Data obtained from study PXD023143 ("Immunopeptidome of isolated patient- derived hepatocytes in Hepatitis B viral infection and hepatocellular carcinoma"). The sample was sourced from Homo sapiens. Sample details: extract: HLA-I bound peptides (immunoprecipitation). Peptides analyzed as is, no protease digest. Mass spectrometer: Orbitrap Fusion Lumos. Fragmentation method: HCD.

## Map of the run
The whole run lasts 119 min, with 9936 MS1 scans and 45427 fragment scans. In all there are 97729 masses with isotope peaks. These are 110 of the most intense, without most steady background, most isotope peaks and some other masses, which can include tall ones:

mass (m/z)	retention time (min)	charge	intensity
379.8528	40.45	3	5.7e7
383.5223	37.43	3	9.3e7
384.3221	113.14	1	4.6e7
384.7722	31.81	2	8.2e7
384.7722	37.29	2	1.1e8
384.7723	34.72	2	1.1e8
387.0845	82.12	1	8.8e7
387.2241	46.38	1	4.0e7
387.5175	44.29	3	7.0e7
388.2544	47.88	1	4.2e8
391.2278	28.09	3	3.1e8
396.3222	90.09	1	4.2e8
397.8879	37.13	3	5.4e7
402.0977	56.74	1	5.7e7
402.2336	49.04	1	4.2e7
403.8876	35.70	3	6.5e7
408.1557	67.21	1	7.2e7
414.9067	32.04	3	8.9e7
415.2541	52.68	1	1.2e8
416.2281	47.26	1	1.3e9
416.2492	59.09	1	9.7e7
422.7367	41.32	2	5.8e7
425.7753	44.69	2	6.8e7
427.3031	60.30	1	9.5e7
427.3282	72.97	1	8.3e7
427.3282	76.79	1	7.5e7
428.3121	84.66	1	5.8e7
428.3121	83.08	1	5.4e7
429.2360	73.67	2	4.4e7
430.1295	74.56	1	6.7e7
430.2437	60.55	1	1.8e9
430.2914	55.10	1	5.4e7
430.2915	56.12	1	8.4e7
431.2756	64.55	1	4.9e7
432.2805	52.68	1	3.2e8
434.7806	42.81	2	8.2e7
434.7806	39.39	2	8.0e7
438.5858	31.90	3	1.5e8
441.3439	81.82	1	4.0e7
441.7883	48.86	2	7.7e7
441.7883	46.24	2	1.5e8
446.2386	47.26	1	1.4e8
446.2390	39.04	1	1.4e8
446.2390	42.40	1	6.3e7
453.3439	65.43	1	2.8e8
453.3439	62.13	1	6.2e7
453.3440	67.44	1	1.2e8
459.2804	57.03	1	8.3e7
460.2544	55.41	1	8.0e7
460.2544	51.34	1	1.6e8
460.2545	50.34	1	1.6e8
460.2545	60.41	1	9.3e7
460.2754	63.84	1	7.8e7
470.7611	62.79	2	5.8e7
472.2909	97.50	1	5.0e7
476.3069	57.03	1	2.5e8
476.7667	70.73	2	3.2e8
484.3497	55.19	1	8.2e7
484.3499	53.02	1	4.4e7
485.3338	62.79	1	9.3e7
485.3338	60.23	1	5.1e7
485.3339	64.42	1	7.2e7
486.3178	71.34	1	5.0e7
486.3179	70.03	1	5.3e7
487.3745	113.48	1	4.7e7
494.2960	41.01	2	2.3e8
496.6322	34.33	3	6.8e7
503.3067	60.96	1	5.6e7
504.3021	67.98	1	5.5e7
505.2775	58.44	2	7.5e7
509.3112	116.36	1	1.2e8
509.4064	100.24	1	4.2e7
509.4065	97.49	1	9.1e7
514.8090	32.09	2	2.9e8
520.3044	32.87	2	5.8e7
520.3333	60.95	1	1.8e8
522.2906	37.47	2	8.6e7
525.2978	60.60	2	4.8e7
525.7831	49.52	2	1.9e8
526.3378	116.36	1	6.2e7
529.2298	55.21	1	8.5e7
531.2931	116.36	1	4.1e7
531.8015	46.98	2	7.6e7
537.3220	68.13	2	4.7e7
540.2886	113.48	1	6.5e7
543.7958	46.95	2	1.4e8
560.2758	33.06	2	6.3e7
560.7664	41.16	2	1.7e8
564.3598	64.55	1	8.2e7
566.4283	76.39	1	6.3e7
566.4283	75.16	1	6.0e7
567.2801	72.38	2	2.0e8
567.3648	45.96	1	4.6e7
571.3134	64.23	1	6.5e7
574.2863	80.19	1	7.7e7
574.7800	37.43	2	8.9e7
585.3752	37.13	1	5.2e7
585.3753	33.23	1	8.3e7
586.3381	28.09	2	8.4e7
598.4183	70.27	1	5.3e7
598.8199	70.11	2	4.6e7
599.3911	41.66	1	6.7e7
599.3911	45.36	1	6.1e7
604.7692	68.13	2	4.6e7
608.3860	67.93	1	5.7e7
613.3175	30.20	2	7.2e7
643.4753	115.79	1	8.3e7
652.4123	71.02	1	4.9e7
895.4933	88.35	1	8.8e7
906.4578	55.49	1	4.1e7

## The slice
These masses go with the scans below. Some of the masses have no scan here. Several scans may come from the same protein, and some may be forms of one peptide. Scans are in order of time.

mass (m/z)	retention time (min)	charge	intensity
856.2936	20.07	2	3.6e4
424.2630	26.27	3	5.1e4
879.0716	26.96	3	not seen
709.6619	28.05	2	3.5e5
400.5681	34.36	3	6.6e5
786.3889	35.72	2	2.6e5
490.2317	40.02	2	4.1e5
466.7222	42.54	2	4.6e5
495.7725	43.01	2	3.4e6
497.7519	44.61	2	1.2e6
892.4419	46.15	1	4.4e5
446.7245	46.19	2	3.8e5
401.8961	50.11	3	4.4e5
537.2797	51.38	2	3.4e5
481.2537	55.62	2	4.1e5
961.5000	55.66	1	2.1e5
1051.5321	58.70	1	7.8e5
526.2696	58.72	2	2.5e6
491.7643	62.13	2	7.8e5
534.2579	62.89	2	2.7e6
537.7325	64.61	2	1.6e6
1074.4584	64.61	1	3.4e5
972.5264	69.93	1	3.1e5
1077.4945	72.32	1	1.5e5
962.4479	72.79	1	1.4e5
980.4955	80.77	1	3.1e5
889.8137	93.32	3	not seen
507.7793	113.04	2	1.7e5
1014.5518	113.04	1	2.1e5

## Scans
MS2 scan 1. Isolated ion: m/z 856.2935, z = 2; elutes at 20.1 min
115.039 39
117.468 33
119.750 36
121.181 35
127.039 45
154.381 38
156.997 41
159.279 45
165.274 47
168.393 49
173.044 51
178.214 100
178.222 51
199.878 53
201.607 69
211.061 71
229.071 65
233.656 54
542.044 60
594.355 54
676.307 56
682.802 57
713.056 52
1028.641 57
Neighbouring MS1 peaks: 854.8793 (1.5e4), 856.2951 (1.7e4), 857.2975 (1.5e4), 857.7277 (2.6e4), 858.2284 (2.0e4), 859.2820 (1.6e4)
Best hit: no peptide assigned

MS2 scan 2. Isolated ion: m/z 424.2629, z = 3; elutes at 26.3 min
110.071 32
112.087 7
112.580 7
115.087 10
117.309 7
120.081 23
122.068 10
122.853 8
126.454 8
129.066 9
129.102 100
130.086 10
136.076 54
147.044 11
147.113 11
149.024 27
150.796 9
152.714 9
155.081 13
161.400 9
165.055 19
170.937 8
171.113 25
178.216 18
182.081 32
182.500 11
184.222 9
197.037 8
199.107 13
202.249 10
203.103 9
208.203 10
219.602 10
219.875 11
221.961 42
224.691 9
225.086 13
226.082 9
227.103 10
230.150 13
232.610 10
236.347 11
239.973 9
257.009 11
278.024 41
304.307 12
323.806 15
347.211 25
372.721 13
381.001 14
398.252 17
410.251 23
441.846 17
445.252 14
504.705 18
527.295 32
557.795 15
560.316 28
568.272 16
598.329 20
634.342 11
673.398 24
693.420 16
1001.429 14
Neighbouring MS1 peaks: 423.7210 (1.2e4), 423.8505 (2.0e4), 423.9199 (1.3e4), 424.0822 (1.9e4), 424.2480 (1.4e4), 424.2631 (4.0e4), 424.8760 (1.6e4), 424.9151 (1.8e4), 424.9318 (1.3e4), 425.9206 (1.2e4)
Best hit: no reliable match

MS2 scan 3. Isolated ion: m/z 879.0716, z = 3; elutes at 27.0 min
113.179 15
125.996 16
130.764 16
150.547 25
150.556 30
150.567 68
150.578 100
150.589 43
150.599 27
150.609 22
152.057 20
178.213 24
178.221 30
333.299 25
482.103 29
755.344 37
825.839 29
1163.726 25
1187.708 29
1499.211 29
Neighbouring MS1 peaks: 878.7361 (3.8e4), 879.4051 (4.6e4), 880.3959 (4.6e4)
Best hit: none found

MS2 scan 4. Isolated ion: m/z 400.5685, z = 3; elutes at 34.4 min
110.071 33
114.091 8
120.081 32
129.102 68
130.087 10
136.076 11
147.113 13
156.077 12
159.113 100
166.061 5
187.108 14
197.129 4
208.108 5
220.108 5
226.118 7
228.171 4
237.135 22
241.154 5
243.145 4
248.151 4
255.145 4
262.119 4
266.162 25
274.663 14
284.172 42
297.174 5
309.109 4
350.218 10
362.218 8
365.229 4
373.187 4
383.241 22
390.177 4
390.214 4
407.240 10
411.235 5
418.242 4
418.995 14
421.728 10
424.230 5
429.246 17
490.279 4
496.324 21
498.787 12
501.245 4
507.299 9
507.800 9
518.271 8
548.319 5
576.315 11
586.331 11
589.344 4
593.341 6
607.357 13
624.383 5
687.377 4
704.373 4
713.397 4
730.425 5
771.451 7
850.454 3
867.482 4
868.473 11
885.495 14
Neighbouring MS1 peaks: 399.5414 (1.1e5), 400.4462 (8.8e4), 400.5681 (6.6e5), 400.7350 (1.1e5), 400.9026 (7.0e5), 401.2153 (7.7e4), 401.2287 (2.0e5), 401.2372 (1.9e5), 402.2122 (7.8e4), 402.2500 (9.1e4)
Best hit: SVKNFQIVHK [almost certain]
Annotation: 110.071 imm. H | 120.081 imm. F | 129.102 y1-H2O | 130.087 y1-NH3 | 147.113 y1 | 159.113 a2 | 187.108 b2 | 228.171 int VK | 237.135 int VH | 243.145 int KN | 262.119 int NF | 266.162 y2-H2O | 284.172 y2 | 350.218 int IVH | 365.229 y3-H2O | 383.241 y3 | 390.177 int NFQ | 390.214 int KNF | 411.235 b4-H2O | 429.246 b4 | 496.324 y4 | 498.787 y8-NH3^2+ | 507.299 y8^2+ | 507.800 y8^2+ isotope | 518.271 int KNFQ | 548.319 y9-NH3^2+ | 576.315 b5 | 607.357 y5-NH3 | 624.383 y5 | 704.373 b6 | 771.451 y6 | 868.473 y7-NH3 | 885.495 y7

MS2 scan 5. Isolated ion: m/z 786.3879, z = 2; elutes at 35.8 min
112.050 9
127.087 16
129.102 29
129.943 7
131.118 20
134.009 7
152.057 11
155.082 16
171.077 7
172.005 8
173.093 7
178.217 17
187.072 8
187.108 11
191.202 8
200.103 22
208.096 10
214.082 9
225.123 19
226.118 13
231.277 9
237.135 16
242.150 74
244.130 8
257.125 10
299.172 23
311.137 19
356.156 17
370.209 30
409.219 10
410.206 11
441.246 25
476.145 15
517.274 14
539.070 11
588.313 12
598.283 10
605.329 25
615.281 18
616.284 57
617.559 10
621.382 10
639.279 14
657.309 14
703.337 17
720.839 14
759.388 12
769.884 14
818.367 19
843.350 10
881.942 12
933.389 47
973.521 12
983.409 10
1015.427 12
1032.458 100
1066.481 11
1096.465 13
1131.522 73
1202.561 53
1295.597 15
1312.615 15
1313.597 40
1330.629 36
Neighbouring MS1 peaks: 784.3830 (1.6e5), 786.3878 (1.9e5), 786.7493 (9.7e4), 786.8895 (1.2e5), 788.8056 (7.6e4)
Best hit: LQQAVVDDDANNAKA [almost certain]
Annotation: 187.072 int DA | 200.103 int QA | 225.123 b2-NH3 | 242.150 b2 | 257.125 int QQ | 299.172 int QAV | 370.209 b3 | 441.246 b4 | 517.274 y5 | 588.313 y6 | 657.309 y13-NH3^2+ | 703.337 y7 | 720.839 y14-H2O^2+ | 818.367 y8 | 933.389 y9 | 1015.427 y10-NH3 | 1032.458 y10 | 1131.522 y11 | 1202.561 y12 | 1312.615 y13-H2O | 1313.597 y13-NH3 | 1330.629 y13

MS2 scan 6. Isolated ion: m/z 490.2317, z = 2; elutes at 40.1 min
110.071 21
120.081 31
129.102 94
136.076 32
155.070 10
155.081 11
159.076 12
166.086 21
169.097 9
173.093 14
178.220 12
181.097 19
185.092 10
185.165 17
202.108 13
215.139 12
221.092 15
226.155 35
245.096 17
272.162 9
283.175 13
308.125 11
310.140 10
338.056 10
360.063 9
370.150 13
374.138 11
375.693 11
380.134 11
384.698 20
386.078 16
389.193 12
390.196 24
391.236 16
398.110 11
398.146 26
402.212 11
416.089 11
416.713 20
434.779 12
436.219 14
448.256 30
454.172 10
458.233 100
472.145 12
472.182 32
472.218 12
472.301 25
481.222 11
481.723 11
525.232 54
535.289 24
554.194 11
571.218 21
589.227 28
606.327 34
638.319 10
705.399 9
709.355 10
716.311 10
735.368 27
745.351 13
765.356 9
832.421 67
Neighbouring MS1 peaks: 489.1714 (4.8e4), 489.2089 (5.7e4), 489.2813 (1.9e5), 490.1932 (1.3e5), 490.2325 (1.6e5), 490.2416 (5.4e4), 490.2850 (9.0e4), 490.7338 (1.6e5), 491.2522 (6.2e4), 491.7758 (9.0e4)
Best hit: M[+15.9949]PEASGPKF [almost certain]
Annotation: 120.081 imm. F | 166.086 y1 | 181.097 b2-CH4SO | 245.096 b2 | 283.175 int GPK | 310.140 b3-CH4SO | 374.138 b3 | 391.236 y3 | 416.713 y8^2+ | 448.256 y4 | 458.233 p-CH4SO^2+ | 481.222 p-H2O^2+ | 481.723 p-NH3^2+ | 525.232 b6-CH4SO | 535.289 y5 | 571.218 b6-H2O | 589.227 b6 | 606.327 y6 | 735.368 y7 | 832.421 y8

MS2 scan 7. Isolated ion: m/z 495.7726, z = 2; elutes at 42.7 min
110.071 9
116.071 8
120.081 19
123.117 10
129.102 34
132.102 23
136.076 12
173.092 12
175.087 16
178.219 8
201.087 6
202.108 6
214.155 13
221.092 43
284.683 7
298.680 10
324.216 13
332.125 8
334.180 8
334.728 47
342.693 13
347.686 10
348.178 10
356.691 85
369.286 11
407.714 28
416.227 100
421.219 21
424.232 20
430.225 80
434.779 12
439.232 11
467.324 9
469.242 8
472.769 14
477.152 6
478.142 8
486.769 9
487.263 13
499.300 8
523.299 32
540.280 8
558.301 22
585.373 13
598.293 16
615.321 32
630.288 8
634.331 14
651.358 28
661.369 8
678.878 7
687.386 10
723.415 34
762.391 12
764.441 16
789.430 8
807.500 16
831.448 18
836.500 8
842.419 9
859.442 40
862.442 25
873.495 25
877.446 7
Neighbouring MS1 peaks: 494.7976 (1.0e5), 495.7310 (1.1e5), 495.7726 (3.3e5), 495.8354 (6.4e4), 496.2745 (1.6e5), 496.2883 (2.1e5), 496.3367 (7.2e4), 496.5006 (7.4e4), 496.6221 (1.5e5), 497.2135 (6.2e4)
Best hit: KTRGDGPFL [almost certain]
Annotation: 120.081 imm. F | 132.102 y1 | 347.686 b7-H2O^2+ | 348.178 b7-NH3^2+ | 356.691 b7^2+ | 421.219 b8-H2O^2+ | 430.225 b8^2+ | 486.769 p-H2O^2+ | 487.263 p-NH3^2+ | 558.301 b5 | 598.293 b6-NH3 | 615.321 b6 | 831.448 a8 | 842.419 b8-NH3 | 859.442 b8 | 862.442 y8

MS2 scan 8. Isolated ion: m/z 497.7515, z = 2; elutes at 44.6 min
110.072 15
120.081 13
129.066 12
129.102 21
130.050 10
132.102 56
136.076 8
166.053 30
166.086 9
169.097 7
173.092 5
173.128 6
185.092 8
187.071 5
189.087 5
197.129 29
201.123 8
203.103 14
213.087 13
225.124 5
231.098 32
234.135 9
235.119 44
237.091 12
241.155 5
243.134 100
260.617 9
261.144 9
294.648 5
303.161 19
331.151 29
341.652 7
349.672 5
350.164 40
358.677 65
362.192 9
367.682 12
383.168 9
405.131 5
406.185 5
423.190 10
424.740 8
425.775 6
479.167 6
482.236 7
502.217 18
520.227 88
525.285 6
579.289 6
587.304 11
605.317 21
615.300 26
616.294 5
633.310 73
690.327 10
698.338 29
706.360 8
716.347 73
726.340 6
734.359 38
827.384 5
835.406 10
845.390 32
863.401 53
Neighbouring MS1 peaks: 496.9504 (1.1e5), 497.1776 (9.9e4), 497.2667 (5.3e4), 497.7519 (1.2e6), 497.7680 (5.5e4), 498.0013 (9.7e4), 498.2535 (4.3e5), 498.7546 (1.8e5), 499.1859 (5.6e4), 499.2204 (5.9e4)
Best hit: HPNGNITEL [almost certain]
Annotation: 110.072 imm. H | 132.102 y1 | 203.103 int TE-CO | 213.087 int TE-H2O | 231.098 int TE | 235.119 b2 | 243.134 y2-H2O | 260.617 b5^2+ | 261.144 y2 | 331.151 b3-H2O | 358.677 b7-H2O^2+ | 362.192 y3 | 367.682 b7^2+ | 383.168 int PNGN | 406.185 b4 | 502.217 b5-H2O | 520.227 b5 | 605.317 a6 | 615.300 b6-H2O | 633.310 b6 | 706.360 a7 | 716.347 b7-H2O | 734.359 b7 | 835.406 a8 | 845.390 b8-H2O | 863.401 b8

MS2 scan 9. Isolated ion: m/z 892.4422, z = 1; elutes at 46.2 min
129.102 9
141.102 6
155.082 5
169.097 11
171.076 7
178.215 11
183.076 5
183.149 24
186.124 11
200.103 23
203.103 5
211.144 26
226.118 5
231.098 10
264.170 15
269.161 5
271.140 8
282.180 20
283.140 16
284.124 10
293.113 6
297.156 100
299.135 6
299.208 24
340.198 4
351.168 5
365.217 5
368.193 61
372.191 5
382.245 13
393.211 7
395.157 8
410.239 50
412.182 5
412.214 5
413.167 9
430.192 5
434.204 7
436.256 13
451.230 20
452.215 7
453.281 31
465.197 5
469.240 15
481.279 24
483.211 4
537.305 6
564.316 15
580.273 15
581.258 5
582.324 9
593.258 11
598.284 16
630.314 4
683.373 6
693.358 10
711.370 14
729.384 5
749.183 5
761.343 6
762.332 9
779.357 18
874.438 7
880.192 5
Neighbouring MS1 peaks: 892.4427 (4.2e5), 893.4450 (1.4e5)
Best hit: LPAQATEY [almost certain]
Annotation: 183.149 a2 | 211.144 b2 | 271.140 int AQA | 282.180 b3 | 293.113 y2-H2O | 297.156 int PAQ | 368.193 int PAQA | 382.245 a4 | 393.211 b4-NH3 | 410.239 b4 | 430.192 int QATE | 453.281 a5 | 465.197 y4-H2O | 469.240 int PAQAT | 481.279 b5 | 483.211 y4 | 564.316 b6-H2O | 582.324 b6 | 593.258 y5-H2O | 598.284 int PAQATE | 683.373 a7 | 693.358 b7-H2O | 711.370 b7 | 761.343 y7-H2O | 762.332 y7-NH3 | 779.357 y7 | 874.438 p-H2O

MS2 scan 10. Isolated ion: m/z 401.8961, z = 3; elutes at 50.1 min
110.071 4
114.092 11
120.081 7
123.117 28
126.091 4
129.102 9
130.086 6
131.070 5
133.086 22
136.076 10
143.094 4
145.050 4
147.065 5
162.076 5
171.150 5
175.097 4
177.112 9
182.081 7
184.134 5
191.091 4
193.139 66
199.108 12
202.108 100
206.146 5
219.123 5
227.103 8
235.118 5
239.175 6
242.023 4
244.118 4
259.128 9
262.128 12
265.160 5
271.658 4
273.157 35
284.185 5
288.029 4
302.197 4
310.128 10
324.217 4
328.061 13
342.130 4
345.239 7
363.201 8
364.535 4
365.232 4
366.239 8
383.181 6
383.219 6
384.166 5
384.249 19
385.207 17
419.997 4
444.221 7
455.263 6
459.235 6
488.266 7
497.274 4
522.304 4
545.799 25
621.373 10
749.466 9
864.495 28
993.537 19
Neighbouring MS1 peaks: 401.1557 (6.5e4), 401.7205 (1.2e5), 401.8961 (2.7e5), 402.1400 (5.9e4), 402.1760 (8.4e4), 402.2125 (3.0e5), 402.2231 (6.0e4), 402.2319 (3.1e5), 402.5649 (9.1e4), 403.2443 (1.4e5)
Best hit: LPEDKVRIAY [almost certain]
Annotation: 136.076 imm. Y | 182.081 y1 | 488.266 y8-H2O^2+ | 497.274 y8^2+ | 522.304 y4 | 545.799 y9^2+ | 621.373 y5 | 749.466 y6 | 864.495 y7 | 993.537 y8

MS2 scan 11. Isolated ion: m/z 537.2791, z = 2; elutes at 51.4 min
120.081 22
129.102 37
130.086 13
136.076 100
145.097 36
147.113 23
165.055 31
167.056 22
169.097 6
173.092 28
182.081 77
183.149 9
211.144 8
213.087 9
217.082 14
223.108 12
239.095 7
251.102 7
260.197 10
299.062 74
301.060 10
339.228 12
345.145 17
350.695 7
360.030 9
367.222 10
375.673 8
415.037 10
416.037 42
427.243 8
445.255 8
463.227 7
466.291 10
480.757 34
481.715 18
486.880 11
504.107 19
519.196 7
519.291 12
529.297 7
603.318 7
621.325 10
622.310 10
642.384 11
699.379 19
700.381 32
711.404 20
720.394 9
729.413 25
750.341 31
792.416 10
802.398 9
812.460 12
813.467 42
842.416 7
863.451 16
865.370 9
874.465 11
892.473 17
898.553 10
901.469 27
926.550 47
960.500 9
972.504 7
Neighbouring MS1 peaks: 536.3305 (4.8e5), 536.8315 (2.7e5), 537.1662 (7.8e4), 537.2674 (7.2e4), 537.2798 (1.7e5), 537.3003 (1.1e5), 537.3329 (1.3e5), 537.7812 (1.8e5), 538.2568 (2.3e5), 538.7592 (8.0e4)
Best hit: TAVKELSYY [almost certain]
Annotation: 136.076 imm. Y | 145.097 a2 | 173.092 b2 | 182.081 y1 | 345.145 y2 | 529.297 b5 | 642.384 b6 | 711.404 b7-H2O | 729.413 b7 | 802.398 y6 | 874.465 b8-H2O | 892.473 b8 | 901.469 y7 | 972.504 y8

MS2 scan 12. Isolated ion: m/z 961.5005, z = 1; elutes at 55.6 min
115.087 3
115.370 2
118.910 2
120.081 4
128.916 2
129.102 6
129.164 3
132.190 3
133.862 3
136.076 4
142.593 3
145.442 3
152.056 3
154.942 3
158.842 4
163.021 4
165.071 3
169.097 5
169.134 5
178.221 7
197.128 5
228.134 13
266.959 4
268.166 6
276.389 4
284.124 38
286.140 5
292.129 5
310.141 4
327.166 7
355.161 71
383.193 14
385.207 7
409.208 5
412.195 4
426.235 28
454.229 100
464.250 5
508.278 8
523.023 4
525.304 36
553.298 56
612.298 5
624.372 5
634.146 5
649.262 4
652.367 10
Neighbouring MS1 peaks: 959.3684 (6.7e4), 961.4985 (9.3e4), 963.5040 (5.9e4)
Best hit: VPADAVVQY [almost certain]
Annotation: 136.076 imm. Y | 169.097 int PA | 169.134 a2 | 197.128 b2 | 228.134 int VQ | 268.166 b3 | 284.124 int PAD | 286.140 int DAV | 292.129 y2-H2O | 310.141 y2 | 355.161 int PADA | 383.193 b4 | 385.207 int DAVV | 409.208 y3 | 426.235 a5 | 454.229 b5 | 508.278 y4 | 525.304 a6 | 553.298 b6 | 624.372 a7 | 652.367 b7

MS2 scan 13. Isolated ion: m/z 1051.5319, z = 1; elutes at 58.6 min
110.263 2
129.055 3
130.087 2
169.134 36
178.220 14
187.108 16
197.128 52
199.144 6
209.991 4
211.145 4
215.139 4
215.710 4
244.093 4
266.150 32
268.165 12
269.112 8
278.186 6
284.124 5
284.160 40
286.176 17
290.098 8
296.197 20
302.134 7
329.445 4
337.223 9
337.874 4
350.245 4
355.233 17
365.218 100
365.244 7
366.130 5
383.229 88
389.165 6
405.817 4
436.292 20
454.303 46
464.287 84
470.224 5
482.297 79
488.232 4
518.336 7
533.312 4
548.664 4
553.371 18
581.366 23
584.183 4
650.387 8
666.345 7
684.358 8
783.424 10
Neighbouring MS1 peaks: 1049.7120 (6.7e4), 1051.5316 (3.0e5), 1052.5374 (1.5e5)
Best hit: VPVSVVSDSY [almost certain]
Annotation: 169.134 a2 | 187.108 int VS | 197.128 b2 | 199.144 int VV | 266.150 int PVS-H2O | 268.165 int VSV-H2O | 269.112 y2 | 284.124 int VSD-H2O | 284.160 int PVS | 286.176 int VSV | 290.098 int SDS | 296.197 b3 | 302.134 int VSD | 355.233 a4 | 366.130 y3-H2O | 383.229 b4 | 389.165 int VSDS | 454.303 a5 | 464.287 b5-H2O | 482.297 b5 | 553.371 a6 | 581.366 b6 | 650.387 b7-H2O | 783.424 b8

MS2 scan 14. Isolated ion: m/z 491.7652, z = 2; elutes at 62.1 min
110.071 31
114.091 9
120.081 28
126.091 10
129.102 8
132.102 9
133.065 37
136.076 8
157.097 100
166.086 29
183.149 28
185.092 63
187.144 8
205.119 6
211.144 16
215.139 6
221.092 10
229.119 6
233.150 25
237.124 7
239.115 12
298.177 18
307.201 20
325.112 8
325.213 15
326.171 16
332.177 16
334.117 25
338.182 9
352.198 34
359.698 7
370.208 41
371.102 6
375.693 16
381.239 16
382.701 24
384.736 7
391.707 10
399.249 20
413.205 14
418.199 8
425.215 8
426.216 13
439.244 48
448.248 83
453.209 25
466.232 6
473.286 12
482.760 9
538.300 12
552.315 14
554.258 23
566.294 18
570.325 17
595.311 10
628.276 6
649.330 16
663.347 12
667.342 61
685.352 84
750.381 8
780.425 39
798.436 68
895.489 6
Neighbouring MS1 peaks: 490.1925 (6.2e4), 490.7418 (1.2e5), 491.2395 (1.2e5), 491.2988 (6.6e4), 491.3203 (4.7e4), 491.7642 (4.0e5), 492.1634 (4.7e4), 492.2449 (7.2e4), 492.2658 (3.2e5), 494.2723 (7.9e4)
Best hit: SPLDSIHTI [almost certain]
Annotation: 110.071 imm. H | 114.091 y1-H2O | 132.102 y1 | 157.097 a2 | 183.149 int PL-CO | 185.092 b2 | 211.144 int PL | 215.139 y2-H2O | 229.119 int LD | 233.150 y2 | 239.115 int HT | 298.177 b3 | 326.171 int PLD | 338.182 int SIH | 352.198 y3-H2O | 370.208 y3 | 375.693 b7^2+ | 413.205 b4 | 426.216 b8^2+ | 439.244 y8-H2O^2+ | 448.248 y8^2+ | 453.209 int DSIH | 482.760 p-H2O^2+ | 552.315 y5-H2O | 570.325 y5 | 595.311 b6-H2O | 663.347 int PLDSIH | 667.342 y6-H2O | 685.352 y6 | 750.381 b7 | 780.425 y7-H2O | 798.436 y7 | 895.489 y8

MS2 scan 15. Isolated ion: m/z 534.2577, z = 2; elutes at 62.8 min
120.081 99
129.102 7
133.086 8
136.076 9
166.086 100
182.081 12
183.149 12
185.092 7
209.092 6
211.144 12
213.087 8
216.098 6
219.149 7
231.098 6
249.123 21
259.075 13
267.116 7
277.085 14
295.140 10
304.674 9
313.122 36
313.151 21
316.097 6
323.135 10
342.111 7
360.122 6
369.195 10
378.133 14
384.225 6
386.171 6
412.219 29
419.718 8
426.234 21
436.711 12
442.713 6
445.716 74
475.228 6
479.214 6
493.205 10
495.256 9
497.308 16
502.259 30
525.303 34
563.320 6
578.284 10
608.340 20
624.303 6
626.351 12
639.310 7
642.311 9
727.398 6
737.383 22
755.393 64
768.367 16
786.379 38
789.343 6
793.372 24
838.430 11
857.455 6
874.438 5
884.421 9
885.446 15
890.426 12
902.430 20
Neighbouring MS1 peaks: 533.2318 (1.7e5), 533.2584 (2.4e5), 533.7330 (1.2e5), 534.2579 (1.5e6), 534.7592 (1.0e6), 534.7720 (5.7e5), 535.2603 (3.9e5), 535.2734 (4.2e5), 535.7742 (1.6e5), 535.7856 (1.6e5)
Best hit: LPSQVTEM[+15.9949]F [almost certain]
Annotation: 120.081 imm. F | 166.086 y1 | 183.149 a2 | 185.092 int PS | 211.144 b2 | 213.087 int TE-H2O | 216.098 int SQ | 231.098 int TE | 249.123 y2-CH4SO | 259.075 int EM[+15.9949]-H2O | 277.085 int EM[+15.9949] | 295.140 int PSQ-H2O | 313.122 y2 | 313.151 int PSQ | 360.122 int TEM[+15.9949]-H2O | 378.133 int TEM[+15.9949] | 412.219 int PSQV | 426.234 b4 | 479.214 y4-CH4SO | 497.308 a5 | 502.259 p-CH4SO^2+ | 525.303 b5 | 578.284 y5-CH4SO | 608.340 b6-H2O | 626.351 b6 | 642.311 int PSQVTE | 727.398 a7 | 737.383 b7-H2O | 755.393 b7 | 793.372 y7-CH4SO | 838.430 b8-CH4SO | 874.438 a8 | 884.421 b8-H2O | 890.426 y8-CH4SO | 902.430 b8

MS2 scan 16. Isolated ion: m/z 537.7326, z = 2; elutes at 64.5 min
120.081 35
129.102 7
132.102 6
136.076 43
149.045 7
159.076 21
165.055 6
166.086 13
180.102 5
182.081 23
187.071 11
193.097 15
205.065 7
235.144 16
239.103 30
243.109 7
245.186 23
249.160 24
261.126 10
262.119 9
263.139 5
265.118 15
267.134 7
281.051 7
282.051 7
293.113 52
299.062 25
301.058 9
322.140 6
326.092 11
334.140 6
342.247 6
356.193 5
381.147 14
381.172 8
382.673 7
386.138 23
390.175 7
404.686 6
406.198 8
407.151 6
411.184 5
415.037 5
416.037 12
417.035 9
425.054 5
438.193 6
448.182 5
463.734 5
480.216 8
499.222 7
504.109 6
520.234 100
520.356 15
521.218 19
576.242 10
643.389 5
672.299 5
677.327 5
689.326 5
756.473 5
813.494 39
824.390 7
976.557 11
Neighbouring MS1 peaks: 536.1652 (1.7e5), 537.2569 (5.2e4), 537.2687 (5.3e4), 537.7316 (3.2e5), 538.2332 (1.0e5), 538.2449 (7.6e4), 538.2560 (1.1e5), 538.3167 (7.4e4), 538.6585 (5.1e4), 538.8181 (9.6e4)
Best hit: DAFNQIM[+15.9949]GY [almost certain]
Annotation: 120.081 imm. F | 136.076 imm. Y | 159.076 a2 | 182.081 y1 | 187.071 b2 | 239.103 y2 | 322.140 y3-CH4SO | 334.140 b3 | 356.193 int NQI | 386.138 y3 | 390.175 int FNQ | 448.182 b4 | 499.222 y4 | 576.242 b5 | 672.299 b6-NH3 | 677.327 y6-CH4SO | 689.326 b6 | 824.390 y7-CH4SO

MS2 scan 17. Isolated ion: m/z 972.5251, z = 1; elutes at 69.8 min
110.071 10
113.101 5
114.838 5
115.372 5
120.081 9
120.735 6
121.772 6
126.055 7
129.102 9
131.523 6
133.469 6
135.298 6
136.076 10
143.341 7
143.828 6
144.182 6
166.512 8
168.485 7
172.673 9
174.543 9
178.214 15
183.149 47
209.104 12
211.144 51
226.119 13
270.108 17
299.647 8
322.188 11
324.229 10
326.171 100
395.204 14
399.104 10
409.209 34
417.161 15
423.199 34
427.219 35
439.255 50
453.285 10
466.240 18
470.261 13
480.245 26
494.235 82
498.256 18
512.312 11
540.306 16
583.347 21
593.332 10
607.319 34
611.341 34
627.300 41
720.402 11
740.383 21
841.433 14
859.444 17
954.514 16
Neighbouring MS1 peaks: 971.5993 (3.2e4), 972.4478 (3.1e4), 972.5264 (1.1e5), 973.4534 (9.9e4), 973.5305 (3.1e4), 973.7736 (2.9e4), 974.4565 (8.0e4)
Best hit: LPLDTAETL [almost certain]
Annotation: 183.149 a2 | 211.144 b2 | 324.229 b3 | 326.171 int PLD | 417.161 int DTAE | 427.219 int PLDT | 439.255 b4 | 498.256 int PLDTA | 512.312 a5 | 540.306 b5 | 583.347 a6 | 593.332 b6-H2O | 611.341 b6 | 627.300 int PLDTAE | 740.383 b7 | 841.433 b8 | 859.444 y8 | 954.514 p-H2O

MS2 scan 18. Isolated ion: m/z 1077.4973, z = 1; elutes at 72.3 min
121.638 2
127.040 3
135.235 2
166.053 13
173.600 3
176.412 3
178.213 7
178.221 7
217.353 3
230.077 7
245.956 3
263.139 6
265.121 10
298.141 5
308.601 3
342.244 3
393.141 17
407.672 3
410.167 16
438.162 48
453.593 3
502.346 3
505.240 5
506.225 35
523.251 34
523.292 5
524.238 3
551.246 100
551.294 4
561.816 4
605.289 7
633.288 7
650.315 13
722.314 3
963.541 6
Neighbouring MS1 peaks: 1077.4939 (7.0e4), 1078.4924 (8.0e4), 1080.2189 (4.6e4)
Best hit: [-17.0265]-QPDNIVYVM[+15.9949] [almost certain]
Annotation: 166.053 y1 | 230.077 int DN | 263.139 int VY | 265.121 y2 | 410.167 a4 | 438.162 b4 | 523.251 a5 | 551.246 b5 | 633.288 b6-NH3 | 650.315 b6

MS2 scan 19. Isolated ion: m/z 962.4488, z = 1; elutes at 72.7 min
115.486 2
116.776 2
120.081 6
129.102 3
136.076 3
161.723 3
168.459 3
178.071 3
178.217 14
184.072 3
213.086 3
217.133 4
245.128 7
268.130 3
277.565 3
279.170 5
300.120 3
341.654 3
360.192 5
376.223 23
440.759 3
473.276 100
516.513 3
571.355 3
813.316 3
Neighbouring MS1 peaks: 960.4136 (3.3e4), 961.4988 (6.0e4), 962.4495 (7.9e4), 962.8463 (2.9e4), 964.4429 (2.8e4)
Best hit: STDGEPPFL [highly likely]
Annotation: 120.081 imm. F | 217.133 int PF-CO | 245.128 int PF | 279.170 y2 | 376.223 y3 | 473.276 y4

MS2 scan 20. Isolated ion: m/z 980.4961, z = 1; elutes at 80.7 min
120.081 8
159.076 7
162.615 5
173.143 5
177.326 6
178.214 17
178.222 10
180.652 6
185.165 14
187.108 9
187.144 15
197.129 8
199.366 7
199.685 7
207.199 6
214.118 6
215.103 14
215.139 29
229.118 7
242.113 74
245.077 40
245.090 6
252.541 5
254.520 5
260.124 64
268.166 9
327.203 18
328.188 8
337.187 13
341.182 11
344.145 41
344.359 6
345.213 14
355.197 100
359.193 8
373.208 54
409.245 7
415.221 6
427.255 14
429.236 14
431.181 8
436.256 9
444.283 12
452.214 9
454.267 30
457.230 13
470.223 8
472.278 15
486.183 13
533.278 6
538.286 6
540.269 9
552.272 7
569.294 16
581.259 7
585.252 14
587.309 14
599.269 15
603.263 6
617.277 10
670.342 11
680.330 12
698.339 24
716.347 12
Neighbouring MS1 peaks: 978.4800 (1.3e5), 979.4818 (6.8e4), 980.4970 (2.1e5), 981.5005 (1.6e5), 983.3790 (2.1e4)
Best hit: SATLVDEVF [highly likely]
Annotation: 120.081 imm. F | 159.076 b2 | 260.124 b3 | 328.188 int LVD | 344.145 int VDE | 345.213 a4 | 355.197 b4-H2O | 373.208 b4 | 429.236 int TLVD | 444.283 a5 | 454.267 b5-H2O | 457.230 int LVDE | 472.278 b5 | 569.294 b6-H2O | 587.309 b6 | 698.339 b7-H2O | 716.347 b7

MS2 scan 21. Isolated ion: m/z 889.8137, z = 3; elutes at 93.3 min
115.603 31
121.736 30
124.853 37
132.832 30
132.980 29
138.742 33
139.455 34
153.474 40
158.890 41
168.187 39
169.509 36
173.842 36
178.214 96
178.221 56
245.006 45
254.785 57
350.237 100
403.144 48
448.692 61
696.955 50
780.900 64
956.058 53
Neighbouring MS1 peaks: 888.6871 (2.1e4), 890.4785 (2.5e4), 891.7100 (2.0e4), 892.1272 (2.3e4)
Best hit: no reliable match

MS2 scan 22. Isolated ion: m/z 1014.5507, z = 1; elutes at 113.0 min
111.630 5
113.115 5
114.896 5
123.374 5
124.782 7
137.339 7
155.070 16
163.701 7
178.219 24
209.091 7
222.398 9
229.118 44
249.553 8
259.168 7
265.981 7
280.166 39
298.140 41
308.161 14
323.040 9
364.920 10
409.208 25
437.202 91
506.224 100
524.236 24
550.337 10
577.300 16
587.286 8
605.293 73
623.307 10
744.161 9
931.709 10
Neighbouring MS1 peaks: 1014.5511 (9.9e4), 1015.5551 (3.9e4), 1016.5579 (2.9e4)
Best hit: [-17.0265]-QPVESVLLF [almost certain]
Annotation: 209.091 b2 | 229.118 int VE | 280.166 a3 | 308.161 b3 | 409.208 a4 | 437.202 b4 | 506.224 b5-H2O | 524.236 b5 | 605.293 b6-H2O | 623.307 b6

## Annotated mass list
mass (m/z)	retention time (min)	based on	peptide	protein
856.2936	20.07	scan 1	unknown	-
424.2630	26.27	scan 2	unknown	-
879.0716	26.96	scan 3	unknown	-
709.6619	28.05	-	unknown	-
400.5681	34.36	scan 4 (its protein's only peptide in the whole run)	SVKNFQIVHK	TULP3 (rests on one peptide)
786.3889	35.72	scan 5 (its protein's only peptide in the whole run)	LQQAVVDDDANNAKA	CD81 (rests on one peptide)
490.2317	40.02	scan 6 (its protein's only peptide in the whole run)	M[+15.9949]PEASGPKF	KIAA1671 (rests on one peptide)
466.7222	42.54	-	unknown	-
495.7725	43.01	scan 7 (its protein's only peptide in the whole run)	KTRGDGPFL	ARPIN (rests on one peptide)
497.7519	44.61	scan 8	HPNGNITEL	SND1
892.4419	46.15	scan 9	LPAQATEY	SND1
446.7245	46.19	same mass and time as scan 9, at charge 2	LPAQATEY	SND1
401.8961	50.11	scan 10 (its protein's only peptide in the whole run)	LPEDKVRIAY	PKHD1L1 (rests on one peptide)
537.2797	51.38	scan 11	TAVKELSYY	C5
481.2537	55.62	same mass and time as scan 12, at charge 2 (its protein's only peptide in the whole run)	VPADAVVQY	FKBP11 (rests on one peptide)
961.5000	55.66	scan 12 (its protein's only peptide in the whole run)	VPADAVVQY	FKBP11 (rests on one peptide)
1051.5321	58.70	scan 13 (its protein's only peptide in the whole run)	VPVSVVSDSY	NAMPT (rests on one peptide)
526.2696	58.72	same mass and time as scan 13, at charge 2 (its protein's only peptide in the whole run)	VPVSVVSDSY	NAMPT (rests on one peptide)
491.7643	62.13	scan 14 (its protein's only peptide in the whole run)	SPLDSIHTI	PIGP (rests on one peptide)
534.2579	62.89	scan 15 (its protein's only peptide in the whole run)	LPSQVTEM[+15.9949]F	WIPI2 (rests on one peptide)
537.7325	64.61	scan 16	DAFNQIM[+15.9949]GY	HECW2
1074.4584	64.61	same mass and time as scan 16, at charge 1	DAFNQIM[+15.9949]GY	HECW2
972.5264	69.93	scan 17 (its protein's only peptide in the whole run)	LPLDTAETL	KLHDC8B (rests on one peptide)
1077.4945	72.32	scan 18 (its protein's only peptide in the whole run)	[-17.0265]-QPDNIVYVM[+15.9949]	SRP54 (rests on one peptide)
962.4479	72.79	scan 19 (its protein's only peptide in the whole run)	STDGEPPFL	CHST15 (rests on one peptide)
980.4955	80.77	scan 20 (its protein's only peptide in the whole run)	SATLVDEVF	RPA2 (rests on one peptide)
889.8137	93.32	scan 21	unknown	-
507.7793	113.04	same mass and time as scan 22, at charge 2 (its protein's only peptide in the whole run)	[-17.0265]-QPVESVLLF	UTP15 (rests on one peptide)
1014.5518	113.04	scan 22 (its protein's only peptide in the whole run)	[-17.0265]-QPVESVLLF	UTP15 (rests on one peptide)

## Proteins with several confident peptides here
- Scans 8 and 9: 2 peptides of Staphylococcal nuclease domain-containing protein 1 (SND1, Q7KZF4). These scans cover residues 279-287 and 789-796 of its 910 residues.